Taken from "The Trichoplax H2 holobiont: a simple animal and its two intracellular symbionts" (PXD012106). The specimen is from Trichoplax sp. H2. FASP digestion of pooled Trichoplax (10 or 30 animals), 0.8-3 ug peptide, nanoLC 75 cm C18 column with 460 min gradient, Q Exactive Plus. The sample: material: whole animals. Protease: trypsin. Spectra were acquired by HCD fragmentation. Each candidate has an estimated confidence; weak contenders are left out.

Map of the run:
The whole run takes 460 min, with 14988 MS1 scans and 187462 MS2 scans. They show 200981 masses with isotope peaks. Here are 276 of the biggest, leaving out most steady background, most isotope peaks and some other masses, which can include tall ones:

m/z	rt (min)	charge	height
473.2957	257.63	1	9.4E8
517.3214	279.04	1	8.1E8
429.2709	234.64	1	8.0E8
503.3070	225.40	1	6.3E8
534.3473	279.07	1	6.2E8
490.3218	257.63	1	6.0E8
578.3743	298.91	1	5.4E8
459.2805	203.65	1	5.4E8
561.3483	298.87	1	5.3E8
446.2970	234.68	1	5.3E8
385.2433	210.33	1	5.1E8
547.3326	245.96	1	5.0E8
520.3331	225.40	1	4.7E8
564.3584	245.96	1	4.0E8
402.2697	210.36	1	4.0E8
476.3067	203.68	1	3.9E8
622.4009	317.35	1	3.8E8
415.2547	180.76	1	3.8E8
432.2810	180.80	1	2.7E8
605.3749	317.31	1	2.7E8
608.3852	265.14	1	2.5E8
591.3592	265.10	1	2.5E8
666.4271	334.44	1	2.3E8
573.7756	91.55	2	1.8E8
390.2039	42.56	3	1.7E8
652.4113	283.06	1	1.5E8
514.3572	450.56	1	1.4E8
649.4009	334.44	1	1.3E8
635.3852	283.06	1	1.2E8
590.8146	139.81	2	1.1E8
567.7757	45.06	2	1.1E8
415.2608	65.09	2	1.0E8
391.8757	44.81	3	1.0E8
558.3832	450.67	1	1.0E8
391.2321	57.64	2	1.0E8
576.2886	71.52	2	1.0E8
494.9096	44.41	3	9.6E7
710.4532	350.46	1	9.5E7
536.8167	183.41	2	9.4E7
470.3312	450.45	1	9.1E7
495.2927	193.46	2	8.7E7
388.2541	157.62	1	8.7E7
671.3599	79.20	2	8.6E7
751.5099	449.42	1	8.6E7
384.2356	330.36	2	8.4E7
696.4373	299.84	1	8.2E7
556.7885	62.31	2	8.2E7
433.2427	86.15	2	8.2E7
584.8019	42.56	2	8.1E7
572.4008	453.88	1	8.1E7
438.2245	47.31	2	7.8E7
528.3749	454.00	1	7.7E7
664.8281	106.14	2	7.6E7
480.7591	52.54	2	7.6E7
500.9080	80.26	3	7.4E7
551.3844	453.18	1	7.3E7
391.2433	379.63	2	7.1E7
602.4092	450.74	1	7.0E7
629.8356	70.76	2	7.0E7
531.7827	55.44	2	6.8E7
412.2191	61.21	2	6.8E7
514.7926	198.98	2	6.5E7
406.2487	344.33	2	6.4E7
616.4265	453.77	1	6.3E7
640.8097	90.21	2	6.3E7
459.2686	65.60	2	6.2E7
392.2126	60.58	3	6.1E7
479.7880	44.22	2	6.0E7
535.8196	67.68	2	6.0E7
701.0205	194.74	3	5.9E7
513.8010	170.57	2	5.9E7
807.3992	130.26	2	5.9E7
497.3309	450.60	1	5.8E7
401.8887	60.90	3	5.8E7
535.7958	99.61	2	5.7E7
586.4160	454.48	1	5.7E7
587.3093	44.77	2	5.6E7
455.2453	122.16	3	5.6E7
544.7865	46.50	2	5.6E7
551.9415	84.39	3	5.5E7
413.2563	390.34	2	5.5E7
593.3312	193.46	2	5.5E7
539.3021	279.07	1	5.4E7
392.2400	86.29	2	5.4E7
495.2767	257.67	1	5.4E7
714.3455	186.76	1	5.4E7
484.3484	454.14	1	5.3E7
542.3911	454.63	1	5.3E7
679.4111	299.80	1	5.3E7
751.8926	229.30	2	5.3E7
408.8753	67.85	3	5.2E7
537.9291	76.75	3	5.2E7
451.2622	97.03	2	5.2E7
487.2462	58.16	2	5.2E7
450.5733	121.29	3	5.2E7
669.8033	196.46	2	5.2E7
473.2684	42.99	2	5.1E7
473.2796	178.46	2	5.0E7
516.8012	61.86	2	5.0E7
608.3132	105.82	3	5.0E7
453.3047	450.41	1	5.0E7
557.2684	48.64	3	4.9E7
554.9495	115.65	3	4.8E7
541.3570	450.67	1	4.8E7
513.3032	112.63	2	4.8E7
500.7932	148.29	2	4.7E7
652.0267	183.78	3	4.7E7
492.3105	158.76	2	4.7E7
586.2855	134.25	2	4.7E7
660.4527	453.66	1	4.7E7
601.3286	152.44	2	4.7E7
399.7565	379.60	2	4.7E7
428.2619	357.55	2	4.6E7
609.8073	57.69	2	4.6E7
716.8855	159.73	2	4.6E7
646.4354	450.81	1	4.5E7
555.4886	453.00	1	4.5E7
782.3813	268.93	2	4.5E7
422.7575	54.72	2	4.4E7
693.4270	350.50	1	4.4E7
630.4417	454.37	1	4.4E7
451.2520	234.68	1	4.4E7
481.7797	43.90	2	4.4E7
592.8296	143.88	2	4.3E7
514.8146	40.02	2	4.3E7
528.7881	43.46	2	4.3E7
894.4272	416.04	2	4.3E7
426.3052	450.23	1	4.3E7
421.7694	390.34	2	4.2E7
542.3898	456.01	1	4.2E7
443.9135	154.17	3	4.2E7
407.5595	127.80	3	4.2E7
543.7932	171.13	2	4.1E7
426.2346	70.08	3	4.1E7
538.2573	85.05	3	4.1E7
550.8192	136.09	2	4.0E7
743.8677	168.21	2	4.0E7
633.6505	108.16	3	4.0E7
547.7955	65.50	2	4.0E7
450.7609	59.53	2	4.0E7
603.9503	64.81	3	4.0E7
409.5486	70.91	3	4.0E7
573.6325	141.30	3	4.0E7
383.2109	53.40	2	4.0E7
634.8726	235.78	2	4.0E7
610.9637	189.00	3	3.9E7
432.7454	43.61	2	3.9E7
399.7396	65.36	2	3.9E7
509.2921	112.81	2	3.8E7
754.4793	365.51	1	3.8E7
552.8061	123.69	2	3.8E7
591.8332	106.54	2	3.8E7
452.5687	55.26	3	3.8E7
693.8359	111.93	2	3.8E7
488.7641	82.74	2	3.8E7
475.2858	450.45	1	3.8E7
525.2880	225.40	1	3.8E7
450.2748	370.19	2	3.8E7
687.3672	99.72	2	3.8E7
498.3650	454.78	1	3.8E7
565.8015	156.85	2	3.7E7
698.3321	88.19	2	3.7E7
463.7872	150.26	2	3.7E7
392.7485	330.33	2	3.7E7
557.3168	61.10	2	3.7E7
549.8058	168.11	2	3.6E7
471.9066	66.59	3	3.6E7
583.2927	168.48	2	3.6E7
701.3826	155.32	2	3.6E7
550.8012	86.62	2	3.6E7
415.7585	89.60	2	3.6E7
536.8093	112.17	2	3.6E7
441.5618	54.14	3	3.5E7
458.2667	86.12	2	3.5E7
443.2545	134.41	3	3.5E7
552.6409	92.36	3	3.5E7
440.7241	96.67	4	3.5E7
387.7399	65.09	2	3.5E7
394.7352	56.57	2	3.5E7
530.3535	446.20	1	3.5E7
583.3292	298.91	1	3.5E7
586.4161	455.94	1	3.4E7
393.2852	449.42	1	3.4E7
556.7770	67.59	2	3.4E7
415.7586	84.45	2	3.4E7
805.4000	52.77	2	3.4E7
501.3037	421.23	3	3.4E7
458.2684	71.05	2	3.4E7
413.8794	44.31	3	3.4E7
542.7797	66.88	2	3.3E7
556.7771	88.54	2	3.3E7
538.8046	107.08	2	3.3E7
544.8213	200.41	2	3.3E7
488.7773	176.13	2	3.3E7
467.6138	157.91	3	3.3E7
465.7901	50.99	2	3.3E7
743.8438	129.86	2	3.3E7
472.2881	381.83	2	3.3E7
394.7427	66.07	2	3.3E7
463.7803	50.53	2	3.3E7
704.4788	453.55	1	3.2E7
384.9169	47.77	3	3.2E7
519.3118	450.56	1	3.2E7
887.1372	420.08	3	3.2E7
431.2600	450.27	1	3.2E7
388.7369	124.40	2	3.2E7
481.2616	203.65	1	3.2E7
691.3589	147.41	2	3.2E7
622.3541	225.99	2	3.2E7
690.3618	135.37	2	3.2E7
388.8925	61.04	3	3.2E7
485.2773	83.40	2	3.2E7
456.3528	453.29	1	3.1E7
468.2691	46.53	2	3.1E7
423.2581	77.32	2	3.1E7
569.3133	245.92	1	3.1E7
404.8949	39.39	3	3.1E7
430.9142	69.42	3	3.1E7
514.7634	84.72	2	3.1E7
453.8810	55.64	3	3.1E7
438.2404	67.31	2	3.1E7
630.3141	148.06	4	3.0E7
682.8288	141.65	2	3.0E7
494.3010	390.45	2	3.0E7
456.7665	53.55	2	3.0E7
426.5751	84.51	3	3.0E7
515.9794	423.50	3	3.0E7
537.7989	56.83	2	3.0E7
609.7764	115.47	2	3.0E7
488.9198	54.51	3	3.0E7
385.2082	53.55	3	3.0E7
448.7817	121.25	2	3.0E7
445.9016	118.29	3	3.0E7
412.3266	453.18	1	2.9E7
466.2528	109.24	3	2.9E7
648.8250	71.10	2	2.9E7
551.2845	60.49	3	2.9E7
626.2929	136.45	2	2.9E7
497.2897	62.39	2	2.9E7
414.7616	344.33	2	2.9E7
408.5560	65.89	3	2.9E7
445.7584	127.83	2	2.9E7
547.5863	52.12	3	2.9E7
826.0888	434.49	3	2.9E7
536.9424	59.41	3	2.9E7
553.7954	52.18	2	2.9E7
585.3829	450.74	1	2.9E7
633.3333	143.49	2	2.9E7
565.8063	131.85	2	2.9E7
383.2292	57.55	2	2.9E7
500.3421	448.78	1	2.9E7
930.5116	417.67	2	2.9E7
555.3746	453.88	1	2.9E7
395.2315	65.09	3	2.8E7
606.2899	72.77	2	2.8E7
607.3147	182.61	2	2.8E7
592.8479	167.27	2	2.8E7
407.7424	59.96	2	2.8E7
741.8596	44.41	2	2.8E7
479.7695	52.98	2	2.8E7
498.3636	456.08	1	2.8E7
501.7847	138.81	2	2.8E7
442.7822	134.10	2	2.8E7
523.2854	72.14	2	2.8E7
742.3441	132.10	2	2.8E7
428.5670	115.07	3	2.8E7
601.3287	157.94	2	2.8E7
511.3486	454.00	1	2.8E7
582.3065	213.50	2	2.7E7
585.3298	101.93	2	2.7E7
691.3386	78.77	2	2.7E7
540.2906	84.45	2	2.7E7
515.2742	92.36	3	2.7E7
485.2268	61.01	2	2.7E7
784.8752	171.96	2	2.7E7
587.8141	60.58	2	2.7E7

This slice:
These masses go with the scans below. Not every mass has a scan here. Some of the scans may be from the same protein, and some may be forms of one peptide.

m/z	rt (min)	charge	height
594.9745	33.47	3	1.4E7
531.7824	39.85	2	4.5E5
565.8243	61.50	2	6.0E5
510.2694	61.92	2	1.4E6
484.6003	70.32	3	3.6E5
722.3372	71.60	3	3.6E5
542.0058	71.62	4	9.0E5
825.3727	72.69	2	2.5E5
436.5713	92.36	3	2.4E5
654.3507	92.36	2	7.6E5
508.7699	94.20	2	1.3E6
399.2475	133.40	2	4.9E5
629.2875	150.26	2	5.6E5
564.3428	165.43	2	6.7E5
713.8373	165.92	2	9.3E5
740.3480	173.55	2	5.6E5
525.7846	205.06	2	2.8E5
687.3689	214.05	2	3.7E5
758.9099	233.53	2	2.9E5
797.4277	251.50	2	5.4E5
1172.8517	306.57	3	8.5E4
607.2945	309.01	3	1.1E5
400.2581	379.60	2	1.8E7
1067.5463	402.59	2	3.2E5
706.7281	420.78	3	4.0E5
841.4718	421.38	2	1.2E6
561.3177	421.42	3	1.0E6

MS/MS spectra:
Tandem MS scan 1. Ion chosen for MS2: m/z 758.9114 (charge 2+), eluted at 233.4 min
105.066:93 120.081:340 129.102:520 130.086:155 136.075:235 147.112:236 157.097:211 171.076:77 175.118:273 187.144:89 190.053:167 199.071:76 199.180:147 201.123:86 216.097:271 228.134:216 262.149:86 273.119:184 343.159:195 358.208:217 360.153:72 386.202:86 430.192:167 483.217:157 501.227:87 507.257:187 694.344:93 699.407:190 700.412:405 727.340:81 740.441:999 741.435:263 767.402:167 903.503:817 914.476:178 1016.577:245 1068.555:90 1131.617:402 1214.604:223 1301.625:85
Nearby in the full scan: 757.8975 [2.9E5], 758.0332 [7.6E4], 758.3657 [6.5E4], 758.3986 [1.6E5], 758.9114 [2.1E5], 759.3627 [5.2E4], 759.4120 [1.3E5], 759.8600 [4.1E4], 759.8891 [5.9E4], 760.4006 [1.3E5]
Proposed peptides: {"ASGGLDIYPVNAIAR": 0.99}
Peak annotations: Imm-Y at 136.075, y1 at 175.118, b3 at 216.097, int. GGL at 228.134, b4 at 273.119, int. GGLD at 343.159, a5 at 358.208, b5 at 386.202, b6-H2O at 483.217, b6 at 501.227, y7 at 740.441, y8 at 903.503, y9 at 1016.577, y10 at 1131.617

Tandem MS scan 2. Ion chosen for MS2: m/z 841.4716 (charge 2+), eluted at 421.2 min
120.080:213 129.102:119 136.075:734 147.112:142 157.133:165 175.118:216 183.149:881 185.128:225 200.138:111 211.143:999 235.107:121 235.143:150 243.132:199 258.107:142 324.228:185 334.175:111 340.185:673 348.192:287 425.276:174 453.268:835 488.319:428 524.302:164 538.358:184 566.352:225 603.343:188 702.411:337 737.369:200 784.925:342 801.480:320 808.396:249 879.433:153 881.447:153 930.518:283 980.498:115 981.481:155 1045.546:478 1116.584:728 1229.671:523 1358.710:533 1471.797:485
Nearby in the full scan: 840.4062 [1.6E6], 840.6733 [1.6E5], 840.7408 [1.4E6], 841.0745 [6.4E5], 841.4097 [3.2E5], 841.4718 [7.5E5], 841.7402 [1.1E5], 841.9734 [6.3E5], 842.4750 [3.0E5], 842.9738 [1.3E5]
Proposed peptides: {"LPLELADEVVDSILR": 0.99}
Peak annotations: y1 at 175.118, a2 at 183.149, b2 at 211.143, int. LE at 243.132, b3 at 324.228, int. PLE at 340.185, a4 at 425.276, b4 at 453.268, y4 at 488.319, int. PLELA at 524.302, a5 at 538.358, b5 at 566.352, y5 at 603.343, y6 at 702.411, y14++ at 784.925, y7 at 801.480, y8 at 930.518, y9 at 1045.546, y10 at 1116.584, y11 at 1229.671, y12 at 1358.710, y13 at 1471.797
Probably mixed in: LAYVALDFEQEMQTAASSSSLEK (3+), giving y1 at 147.112, b2 at 185.128, b3 at 348.192, y7 at 737.369, y8 at 808.396, y9 at 879.433

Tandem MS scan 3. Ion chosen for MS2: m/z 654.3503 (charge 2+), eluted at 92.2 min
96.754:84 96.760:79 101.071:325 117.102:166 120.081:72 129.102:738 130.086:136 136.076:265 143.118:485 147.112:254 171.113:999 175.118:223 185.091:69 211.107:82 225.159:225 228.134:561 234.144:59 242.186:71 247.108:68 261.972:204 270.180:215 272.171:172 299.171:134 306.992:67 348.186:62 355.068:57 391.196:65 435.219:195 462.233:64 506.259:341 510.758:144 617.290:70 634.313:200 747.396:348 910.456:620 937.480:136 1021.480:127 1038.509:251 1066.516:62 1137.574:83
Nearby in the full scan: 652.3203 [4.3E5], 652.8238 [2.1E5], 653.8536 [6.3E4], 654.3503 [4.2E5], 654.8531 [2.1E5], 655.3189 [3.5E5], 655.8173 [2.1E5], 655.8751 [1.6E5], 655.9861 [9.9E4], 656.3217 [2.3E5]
Proposed peptides: {"VAVQYIQASNSK": 0.99}
Peak annotations: Imm-Q at 101.071, y1-H2O at 129.102, y1-NH3 at 130.086, Imm-Y at 136.076, a2 at 143.118, y1 at 147.112, b2 at 171.113, int. VQ at 228.134, y2 at 234.144, a3 at 242.186, b3 at 270.180, int. AVQ at 299.171, y3 at 348.186, int. VQY at 391.196, y4 at 435.219, int. AVQY at 462.233, y5 at 506.259, y9-H2O++ at 510.758, y6-NH3 at 617.290, y6 at 634.313, y7 at 747.396, y8 at 910.456, y9-NH3 at 1021.480, y9 at 1038.509, y10 at 1137.574

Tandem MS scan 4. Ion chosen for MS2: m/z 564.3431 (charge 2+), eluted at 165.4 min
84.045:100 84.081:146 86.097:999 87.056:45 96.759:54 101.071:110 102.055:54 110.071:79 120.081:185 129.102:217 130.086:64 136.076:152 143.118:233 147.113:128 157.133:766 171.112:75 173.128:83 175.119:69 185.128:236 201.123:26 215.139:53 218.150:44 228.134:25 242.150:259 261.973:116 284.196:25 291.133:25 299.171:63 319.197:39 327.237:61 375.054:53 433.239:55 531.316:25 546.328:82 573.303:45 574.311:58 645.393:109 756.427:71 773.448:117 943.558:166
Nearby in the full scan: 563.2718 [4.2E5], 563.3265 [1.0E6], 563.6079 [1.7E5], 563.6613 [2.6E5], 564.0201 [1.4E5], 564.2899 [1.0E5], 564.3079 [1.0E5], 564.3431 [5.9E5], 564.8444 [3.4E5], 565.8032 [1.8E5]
Proposed peptides: {"AIGIQVLNTAK": 0.99}
Peak annotations: Imm-Q-NH3 at 84.045, Imm-K-NH3 at 84.081, Imm-L/I at 86.097, Imm-N at 87.056, Imm-Q at 101.071, y1-H2O at 129.102, y1-NH3 at 130.086, int. IG-CO at 143.118, y1 at 147.113, a2 at 157.133, int. IG at 171.112, b2 at 185.128, y2-NH3 at 201.123, y2 at 218.150, int. QV at 228.134, b3 at 242.150, int. IGI at 284.196, int. GIQ at 299.171, y3 at 319.197, y4 at 433.239, y5 at 546.328, y6 at 645.393, y7-NH3 at 756.427, y7 at 773.448, y9 at 943.558

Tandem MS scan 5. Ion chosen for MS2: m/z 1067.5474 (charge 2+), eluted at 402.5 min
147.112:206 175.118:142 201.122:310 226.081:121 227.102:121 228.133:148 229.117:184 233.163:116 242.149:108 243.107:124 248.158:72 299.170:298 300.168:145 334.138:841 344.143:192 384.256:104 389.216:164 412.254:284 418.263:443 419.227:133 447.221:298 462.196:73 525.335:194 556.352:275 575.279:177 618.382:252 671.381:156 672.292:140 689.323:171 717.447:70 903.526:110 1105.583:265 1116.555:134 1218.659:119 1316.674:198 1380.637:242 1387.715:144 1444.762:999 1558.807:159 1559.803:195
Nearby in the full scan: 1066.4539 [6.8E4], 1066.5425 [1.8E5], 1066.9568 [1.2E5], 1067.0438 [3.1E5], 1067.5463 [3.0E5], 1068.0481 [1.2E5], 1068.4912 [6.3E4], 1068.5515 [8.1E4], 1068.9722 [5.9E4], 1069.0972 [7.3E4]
Proposed peptides: no peptide assigned

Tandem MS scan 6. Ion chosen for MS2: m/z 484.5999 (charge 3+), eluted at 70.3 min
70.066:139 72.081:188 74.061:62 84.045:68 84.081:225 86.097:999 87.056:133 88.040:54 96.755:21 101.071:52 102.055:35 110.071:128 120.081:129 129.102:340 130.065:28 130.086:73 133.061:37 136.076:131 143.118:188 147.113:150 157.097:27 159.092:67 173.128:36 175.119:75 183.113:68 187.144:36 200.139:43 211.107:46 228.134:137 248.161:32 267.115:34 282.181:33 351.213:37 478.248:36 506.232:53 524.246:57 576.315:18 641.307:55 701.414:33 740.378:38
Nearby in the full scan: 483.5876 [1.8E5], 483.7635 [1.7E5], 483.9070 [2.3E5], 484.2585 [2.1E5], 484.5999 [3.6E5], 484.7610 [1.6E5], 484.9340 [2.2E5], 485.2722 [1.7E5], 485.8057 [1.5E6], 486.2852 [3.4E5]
Proposed peptides: {"HDASLLNPETVKK": 0.90}
Peak annotations: Imm-P at 70.066, Imm-V at 72.081, y1++ at 74.061, Imm-E-H2O at 84.045, Imm-K-NH3 at 84.081, Imm-L/I at 86.097, Imm-N at 87.056, Imm-D at 88.040, Imm-E at 102.055, Imm-H at 110.071, y1-H2O at 129.102, y1-NH3 at 130.086, y1 at 147.113, int. LN-CO at 200.139, int. LN at 228.134, y6++ at 351.213, b5-H2O at 506.232, b5 at 524.246, y6 at 701.414

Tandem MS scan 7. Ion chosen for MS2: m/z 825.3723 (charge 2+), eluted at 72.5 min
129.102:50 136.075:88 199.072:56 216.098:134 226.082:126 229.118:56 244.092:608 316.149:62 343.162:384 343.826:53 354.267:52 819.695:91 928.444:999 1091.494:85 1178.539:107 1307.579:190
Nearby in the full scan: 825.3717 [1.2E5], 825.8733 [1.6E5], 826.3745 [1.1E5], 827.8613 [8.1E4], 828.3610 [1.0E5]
Proposed peptides: {"NEVESYPETNQSPR": 0.90}
Peak annotations: Imm-Y at 136.075, a2 at 216.098, b2-H2O at 226.082, int. EV at 229.118, b2 at 244.092, int. VES at 316.149, b3 at 343.162, y8 at 928.444, y10 at 1178.539, y11 at 1307.579

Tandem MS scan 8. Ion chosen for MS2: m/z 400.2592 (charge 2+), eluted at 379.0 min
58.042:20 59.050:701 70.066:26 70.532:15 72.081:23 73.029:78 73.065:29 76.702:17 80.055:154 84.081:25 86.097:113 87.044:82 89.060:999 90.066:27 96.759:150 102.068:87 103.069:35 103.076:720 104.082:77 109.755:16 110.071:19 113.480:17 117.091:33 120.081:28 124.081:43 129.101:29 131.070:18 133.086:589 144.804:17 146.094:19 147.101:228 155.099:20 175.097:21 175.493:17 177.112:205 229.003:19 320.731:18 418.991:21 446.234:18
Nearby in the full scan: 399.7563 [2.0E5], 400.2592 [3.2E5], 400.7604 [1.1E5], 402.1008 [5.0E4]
Proposed peptides: no confident match

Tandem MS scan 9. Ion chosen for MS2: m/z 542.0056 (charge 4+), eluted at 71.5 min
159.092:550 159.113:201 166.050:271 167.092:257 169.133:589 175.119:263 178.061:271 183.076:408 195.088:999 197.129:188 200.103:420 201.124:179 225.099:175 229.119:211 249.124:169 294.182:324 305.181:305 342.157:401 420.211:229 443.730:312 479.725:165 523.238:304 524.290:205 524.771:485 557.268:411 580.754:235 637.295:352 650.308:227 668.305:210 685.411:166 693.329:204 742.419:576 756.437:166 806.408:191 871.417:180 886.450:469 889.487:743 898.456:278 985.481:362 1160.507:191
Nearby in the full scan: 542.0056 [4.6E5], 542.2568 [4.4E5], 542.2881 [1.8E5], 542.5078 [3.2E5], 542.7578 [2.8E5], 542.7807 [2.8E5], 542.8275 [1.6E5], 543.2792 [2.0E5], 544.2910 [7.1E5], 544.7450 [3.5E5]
Proposed peptides: {"AQQSHSGPVLDSSWQHDGTK": 0.90}
Peak annotations: Imm-W at 159.092, b2-NH3 at 183.076, b2 at 200.103, y3 at 305.181, y4 at 420.211, y8++ at 479.725, y9++ at 523.238, y5 at 557.268, y10++ at 580.754, y11++ at 637.295, y6-NH3 at 668.305, y7 at 871.417, y10 at 1160.507

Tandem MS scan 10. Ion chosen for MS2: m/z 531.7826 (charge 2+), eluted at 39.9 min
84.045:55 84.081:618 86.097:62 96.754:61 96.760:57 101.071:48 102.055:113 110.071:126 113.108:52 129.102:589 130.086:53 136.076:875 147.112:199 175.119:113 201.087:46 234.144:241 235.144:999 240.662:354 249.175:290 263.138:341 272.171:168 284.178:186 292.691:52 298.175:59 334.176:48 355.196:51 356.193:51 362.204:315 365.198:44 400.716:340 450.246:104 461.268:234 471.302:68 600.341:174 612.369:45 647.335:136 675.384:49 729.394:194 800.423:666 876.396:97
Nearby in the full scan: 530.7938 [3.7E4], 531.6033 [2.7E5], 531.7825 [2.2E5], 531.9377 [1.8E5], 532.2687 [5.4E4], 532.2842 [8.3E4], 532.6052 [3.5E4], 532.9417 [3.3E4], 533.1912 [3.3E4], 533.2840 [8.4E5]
Proposed peptides: {"YVAEEAKPR": 0.99}
Peak annotations: Imm-E-H2O at 84.045, Imm-K-NH3 at 84.081, Imm-E at 102.055, Imm-Y at 136.076, y1 at 175.119, int. AE at 201.087, a2 at 235.144, b2 at 263.138, y2 at 272.171, b3 at 334.176, y6-H2O++ at 356.193, y6++ at 365.198, y7++ at 400.716, y8++ at 450.246, y4 at 471.302, y5 at 600.341, y6 at 729.394, y7 at 800.423

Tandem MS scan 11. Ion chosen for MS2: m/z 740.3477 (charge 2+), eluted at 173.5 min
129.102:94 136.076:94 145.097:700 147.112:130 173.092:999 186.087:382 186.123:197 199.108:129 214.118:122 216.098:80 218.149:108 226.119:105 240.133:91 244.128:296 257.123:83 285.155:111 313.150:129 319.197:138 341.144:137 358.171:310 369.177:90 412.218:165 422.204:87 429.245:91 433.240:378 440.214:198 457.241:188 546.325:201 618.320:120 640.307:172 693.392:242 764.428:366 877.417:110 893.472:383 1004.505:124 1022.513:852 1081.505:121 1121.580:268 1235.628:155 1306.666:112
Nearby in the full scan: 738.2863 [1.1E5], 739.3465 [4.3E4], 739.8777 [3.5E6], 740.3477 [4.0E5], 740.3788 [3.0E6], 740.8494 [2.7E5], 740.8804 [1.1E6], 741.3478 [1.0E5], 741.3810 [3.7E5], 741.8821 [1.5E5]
Proposed peptides: {"EAPTGFC(cam)VGSIEGR": 0.90}
Peak annotations: a2 at 173.092, y4-NH3 at 457.241, y6 at 618.320, y12++ at 640.307, y8 at 877.417, y10 at 1081.505
Probably mixed in: TAANVEEAFINTAK (2+), giving y1 at 147.112, y2 at 218.149, b3 at 244.128, y3 at 319.197, b4 at 358.171, y4 at 433.240, y5 at 546.325, y6 at 693.392, y7 at 764.428, y8 at 893.472, y9 at 1022.513, y10 at 1121.580, y11 at 1235.628, y12 at 1306.666

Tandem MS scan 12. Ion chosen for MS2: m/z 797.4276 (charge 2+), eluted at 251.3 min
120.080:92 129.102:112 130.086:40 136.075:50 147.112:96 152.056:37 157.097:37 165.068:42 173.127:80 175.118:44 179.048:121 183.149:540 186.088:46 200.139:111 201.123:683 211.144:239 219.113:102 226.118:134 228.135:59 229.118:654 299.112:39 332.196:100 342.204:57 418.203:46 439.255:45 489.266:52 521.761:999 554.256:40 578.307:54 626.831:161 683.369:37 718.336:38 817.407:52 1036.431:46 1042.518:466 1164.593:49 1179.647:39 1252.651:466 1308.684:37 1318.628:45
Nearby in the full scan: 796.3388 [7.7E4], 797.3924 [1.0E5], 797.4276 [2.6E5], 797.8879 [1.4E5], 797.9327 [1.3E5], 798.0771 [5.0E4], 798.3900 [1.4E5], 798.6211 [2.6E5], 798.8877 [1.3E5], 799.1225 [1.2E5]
Proposed peptides: {"DIIPLPQVNDNVEK": 0.99}
Peak annotations: y1-H2O at 129.102, y1-NH3 at 130.086, y1 at 147.112, int. IP-CO at 183.149, int. QV-CO at 200.139, a2 at 201.123, int. IP at 211.144, int. PQ at 226.118, int. QV at 228.135, b2 at 229.118, b3 at 342.204, b4 at 439.255, y4 at 489.266, y9++ at 521.761, int. PQVND at 554.256, y10++ at 578.307, y11++ at 626.831, y12++ at 683.369, y6 at 718.336, y7 at 817.407, y9 at 1042.518, y11 at 1252.651

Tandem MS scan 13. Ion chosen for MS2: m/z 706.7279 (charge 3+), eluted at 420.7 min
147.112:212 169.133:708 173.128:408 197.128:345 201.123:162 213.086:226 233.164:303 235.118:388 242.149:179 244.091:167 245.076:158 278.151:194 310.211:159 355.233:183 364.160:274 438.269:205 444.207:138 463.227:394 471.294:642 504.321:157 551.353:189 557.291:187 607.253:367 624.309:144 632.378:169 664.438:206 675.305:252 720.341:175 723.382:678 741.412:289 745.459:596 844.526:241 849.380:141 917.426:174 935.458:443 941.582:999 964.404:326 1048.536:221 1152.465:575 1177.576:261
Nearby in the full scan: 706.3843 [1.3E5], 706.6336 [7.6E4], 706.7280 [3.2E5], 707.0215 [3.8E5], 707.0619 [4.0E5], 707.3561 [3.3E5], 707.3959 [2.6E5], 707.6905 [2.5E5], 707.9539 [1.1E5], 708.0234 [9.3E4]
Proposed peptides: {"LFPHEVPDLEPVLQLLMK": 0.99}
Peak annotations: y1 at 147.112, int. VP-CO at 169.133, int. VP at 197.128, int. PD at 213.086, a2 at 233.164, int. PH at 235.118, int. LQ at 242.149, y2 at 278.151, int. PVL at 310.211, int. LQL at 355.233, int. PHE at 364.160, int. PVLQ at 438.269, int. PHEV at 463.227, y8++ at 471.294, y4 at 504.321, int. PVLQL at 551.353, b5 at 624.309, y5 at 632.378, int. PVLQLL at 664.438, int. PHEVPD at 675.305, b6 at 723.382, y6 at 745.459, y7 at 844.526, b8 at 935.458, y8 at 941.582, b9 at 1048.536, b10 at 1177.576

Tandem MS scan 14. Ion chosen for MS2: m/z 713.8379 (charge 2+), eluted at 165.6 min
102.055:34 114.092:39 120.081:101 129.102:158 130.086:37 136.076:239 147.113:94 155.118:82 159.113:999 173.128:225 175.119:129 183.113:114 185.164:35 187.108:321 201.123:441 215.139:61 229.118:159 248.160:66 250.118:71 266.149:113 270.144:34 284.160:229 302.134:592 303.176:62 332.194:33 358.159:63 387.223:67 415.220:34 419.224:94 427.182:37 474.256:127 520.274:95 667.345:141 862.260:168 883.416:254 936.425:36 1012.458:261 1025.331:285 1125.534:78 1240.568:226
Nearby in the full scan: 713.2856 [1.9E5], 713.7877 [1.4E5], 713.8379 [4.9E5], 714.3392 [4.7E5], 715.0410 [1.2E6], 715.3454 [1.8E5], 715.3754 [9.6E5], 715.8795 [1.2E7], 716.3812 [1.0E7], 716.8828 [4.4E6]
Proposed peptides: {"SVDLESEFTSNAK": 0.99}
Peak annotations: Imm-E at 102.055, Imm-F at 120.081, y1-H2O at 129.102, y1-NH3 at 130.086, y1 at 147.113, a2 at 159.113, b2 at 187.108, y2-NH3 at 201.123, int. DL at 229.118, b3 at 302.134, y3 at 332.194, int. DLE at 358.159, a4 at 387.223, b4 at 415.220, y4 at 419.224, y5 at 520.274, y6 at 667.345, y8 at 883.416, y9 at 1012.458, y10 at 1125.534, y11 at 1240.568

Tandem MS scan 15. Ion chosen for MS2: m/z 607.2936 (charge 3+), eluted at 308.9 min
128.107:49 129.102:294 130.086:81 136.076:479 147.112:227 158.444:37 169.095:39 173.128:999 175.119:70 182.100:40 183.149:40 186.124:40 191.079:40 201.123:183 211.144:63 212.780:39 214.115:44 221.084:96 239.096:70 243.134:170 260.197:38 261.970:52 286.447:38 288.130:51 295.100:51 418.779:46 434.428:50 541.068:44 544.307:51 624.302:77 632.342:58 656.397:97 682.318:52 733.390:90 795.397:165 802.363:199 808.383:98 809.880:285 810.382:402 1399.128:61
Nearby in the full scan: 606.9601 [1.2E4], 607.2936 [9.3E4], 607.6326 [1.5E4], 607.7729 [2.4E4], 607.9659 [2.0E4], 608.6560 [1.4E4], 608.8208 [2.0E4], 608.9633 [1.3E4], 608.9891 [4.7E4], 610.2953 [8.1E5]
Proposed peptides: unidentified

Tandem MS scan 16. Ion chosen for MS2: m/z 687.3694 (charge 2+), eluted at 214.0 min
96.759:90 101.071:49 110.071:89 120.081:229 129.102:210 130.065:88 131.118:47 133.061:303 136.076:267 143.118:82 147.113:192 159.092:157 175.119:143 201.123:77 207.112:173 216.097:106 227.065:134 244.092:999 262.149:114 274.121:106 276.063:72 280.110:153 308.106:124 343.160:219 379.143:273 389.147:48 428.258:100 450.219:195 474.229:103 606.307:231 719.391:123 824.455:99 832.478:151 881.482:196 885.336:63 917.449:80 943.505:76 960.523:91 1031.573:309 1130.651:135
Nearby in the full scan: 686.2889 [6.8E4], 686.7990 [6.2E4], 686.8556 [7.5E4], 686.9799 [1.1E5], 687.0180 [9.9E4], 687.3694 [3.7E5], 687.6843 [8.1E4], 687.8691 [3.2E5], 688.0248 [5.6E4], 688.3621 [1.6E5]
Proposed peptides: {"DQVAQLLGVSTDK": 0.99}
Peak annotations: Imm-Q at 101.071, y1-H2O at 129.102, y1 at 147.113, a2 at 216.097, b2-NH3 at 227.065, b2 at 244.092, b3 at 343.160, y4 at 450.219, y6 at 606.307, y7 at 719.391, y8 at 832.478, y9-NH3 at 943.505, y10 at 1031.573, y11 at 1130.651

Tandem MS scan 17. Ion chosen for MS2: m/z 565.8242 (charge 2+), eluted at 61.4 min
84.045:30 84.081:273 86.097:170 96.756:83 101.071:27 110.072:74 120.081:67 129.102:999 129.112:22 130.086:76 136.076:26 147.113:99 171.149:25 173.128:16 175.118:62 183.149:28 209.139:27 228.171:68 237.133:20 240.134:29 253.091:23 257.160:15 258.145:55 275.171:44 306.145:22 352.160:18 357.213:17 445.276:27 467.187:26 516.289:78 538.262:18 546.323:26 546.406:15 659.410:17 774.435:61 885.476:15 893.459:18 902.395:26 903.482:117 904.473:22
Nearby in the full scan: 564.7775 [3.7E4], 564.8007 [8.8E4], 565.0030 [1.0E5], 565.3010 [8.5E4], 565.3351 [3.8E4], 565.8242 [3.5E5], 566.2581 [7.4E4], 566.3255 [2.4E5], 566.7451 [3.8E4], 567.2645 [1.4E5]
Proposed peptides: {"VKEDITGLQK": 0.99}
Peak annotations: Imm-E-H2O at 84.045, Imm-K-NH3 at 84.081, Imm-L/I at 86.097, Imm-Q at 101.071, y1-H2O at 129.102, y1-NH3 at 130.086, y1 at 147.113, b2 at 228.171, y2-H2O at 257.160, y2-NH3 at 258.145, y2 at 275.171, b3 at 357.213, y4 at 445.276, y9++ at 516.289, y5 at 546.323, y6 at 659.410, y7 at 774.435, y8 at 903.482

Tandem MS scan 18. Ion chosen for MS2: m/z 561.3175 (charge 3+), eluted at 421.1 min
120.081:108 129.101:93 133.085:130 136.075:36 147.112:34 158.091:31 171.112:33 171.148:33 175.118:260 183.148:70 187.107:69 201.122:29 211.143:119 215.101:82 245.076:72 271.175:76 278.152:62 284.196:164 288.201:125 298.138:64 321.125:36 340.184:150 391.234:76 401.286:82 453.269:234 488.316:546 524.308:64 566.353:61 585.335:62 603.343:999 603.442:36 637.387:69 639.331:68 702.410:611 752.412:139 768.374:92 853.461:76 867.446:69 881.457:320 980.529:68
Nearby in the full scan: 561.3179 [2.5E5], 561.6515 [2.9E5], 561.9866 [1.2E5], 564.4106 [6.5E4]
The same neutral mass as scan 2, at another charge and at about the same time. The peaks in common include that scan's b2, b4, b5, y1, y4, y5 and y6.
Proposed peptides: {"LPLELADEVVDSILR": 0.99}
Peak annotations: y1-NH3 at 158.091, y1 at 175.118, a2 at 183.148, int. VD-CO at 187.107, int. SI at 201.122, b2 at 211.143, int. VD at 215.101, int. DE at 245.076, y2-NH3 at 271.175, y2 at 288.201, int. PLE at 340.184, y3 at 401.286, b4 at 453.269, y4 at 488.316, int. PLELA at 524.308, b5 at 566.353, y5-H2O at 585.335, y5 at 603.343, b6 at 637.387, int. PLELAD at 639.331, y6 at 702.410, b7 at 752.412, a8 at 853.461, b8 at 881.457, b9 at 980.529

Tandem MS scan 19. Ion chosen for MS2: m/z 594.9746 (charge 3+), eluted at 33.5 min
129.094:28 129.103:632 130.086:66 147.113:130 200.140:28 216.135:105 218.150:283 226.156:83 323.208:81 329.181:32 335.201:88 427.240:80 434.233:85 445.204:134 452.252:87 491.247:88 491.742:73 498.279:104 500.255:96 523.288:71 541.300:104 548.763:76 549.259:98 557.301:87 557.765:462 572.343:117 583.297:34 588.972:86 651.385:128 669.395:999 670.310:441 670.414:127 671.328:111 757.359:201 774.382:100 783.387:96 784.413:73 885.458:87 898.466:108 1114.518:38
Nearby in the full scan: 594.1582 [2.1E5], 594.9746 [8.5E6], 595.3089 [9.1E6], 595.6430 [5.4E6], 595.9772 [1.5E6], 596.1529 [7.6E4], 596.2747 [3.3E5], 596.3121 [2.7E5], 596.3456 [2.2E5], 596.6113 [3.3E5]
Proposed peptides: unassigned

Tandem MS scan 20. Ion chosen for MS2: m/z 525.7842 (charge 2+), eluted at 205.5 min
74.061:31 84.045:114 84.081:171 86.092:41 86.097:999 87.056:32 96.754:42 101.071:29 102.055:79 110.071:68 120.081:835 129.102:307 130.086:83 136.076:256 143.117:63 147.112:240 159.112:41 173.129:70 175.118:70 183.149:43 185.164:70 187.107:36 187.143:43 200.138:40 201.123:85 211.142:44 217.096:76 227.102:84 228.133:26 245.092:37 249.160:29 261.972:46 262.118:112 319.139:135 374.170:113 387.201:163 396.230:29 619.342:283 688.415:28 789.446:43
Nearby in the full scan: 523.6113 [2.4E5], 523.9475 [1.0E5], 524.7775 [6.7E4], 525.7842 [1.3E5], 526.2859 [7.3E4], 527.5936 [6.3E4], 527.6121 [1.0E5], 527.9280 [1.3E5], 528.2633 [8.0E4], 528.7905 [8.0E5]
Proposed peptides: not identified

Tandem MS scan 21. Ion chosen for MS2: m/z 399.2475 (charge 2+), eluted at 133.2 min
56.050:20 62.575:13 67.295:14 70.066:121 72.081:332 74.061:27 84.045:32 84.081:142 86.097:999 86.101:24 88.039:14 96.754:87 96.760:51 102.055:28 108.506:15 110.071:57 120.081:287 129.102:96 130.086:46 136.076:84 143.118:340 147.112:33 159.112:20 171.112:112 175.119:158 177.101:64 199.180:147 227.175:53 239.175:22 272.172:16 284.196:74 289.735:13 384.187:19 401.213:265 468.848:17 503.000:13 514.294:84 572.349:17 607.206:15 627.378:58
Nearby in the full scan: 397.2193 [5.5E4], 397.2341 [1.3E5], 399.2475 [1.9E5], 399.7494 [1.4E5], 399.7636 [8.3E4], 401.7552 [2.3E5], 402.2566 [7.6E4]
Proposed peptides: {"GLLLPER": 0.90}
Peak annotations: Imm-P at 70.066, Imm-E-H2O at 84.045, Imm-L/I at 86.097, Imm-E at 102.055, a2 at 143.118, b2 at 171.112, y1 at 175.119, int. LL-CO at 199.180, int. LL at 227.175, b3 at 284.196, y3-NH3 at 384.187, y3 at 401.213, y4 at 514.294, y5 at 627.378

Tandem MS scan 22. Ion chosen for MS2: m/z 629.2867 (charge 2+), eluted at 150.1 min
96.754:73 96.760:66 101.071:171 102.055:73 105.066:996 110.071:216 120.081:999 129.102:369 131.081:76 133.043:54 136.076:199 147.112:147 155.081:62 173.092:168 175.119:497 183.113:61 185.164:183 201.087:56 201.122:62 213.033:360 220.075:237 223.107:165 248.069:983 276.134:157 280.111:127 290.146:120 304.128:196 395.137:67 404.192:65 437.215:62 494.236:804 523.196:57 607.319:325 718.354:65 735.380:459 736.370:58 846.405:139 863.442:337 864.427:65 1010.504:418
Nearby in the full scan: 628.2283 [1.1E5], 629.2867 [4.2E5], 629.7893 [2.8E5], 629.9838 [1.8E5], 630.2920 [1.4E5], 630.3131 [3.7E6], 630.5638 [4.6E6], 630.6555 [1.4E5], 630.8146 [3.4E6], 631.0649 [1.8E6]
Proposed peptides: {"SC(cam)FQQIGFDR": 0.99}
Peak annotations: Imm-Q at 101.071, Imm-F at 120.081, Imm-C(cam) at 133.043, y1 at 175.119, a2 at 220.075, b2 at 248.069, int. FQ at 276.134, y2 at 290.146, b3 at 395.137, int. FQQ at 404.192, y3 at 437.215, y4 at 494.236, b4 at 523.196, y5 at 607.319, y6-NH3 at 718.354, y6 at 735.380, y7-NH3 at 846.405, y7 at 863.442, y8 at 1010.504

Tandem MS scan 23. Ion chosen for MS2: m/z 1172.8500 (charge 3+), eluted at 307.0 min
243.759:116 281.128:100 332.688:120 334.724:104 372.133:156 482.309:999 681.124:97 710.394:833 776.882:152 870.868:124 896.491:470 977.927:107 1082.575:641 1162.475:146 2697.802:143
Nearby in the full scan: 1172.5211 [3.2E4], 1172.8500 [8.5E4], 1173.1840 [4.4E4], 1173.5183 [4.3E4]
Proposed peptides: unknown

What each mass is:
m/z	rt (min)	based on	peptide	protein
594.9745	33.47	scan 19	unknown	-
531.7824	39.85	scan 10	YVAEEAKPR	Uncharacterized protein (B3S1B7)
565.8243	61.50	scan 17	VKEDITGLQK	Translin (B3RQE4)
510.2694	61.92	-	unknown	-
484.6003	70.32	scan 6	HDASLLNPETVKK	Tubulin-specific chaperone D (B3RN09)
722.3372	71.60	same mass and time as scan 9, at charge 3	AQQSHSGPVLDSSWQHDGTK	Uncharacterized protein (B3S1B7)
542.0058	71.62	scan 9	AQQSHSGPVLDSSWQHDGTK	Uncharacterized protein (B3S1B7)
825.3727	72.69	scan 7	NEVESYPETNQSPR	AH domain-containing protein (B3RXC6)
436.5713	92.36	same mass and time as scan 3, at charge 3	VAVQYIQASNSK	Uncharacterized protein (B3S1B7)
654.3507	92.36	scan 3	VAVQYIQASNSK	Uncharacterized protein (B3S1B7)
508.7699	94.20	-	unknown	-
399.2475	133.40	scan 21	GLLLPER	Tubulin-specific chaperone D (B3RN09)
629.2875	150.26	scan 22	SC(cam)FQQIGFDR	Uncharacterized protein (B3RT95)
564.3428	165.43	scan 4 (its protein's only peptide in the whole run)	AIGIQVLNTAK	Metaxin (B3RXC3) (rests on one peptide)
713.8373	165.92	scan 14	SVDLESEFTSNAK	AH domain-containing protein (B3RXC6)
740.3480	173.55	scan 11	EAPTGFC(cam)VGSIEGR	Uncharacterized protein (B3S1B7)
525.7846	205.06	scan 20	unknown	-
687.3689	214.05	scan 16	DQVAQLLGVSTDK	Translin (B3RQE4)
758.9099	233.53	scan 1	ASGGLDIYPVNAIAR	Uncharacterized protein (B3S1B7)
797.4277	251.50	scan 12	DIIPLPQVNDNVEK	Uncharacterized protein (B3RT95)
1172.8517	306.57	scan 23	unknown	-
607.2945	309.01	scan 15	unknown	-
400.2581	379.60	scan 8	unknown	-
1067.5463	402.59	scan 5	unknown	-
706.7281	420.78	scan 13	LFPHEVPDLEPVLQLLMK	Tubulin-specific chaperone D (B3RN09)
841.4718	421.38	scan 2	LPLELADEVVDSILR	Tubulin-specific chaperone D (B3RN09)
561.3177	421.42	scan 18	LPLELADEVVDSILR	Tubulin-specific chaperone D (B3RN09)

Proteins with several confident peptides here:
- Scans 1, 3, 9, 10 and 11: 5 peptides of Uncharacterized protein (TRIADDRAFT_27419, B3S1B7, Trichoplax adhaerens). These scans cover residues 75-94, 211-236, 249-263 and 339-347 of its 350 residues.
- Scans 2, 6, 13, 18 and 21: 4 peptides of Tubulin-specific chaperone D (TRIADDRAFT_21306, B3RN09, Trichoplax adhaerens). These scans cover residues 66-83, 332-346, 371-377 and 826-838 of its 938 residues.
- Scans 7 and 14: 2 peptides of AH domain-containing protein (TRIADDRAFT_15005, B3RXC6, Trichoplax adhaerens). These scans cover residues 79-91 and 144-157 of its 240 residues.
- Scans 12 and 22: 2 peptides of Uncharacterized protein (TRIADDRAFT_54884, B3RT95, Trichoplax adhaerens). These scans cover residues 80-89 and 242-255 of its 397 residues.
- Scans 16 and 17: 2 peptides of Translin (TRIADDRAFT_20923, B3RQE4, Trichoplax adhaerens). These scans cover residues 46-55 and 95-107 of its 199 residues.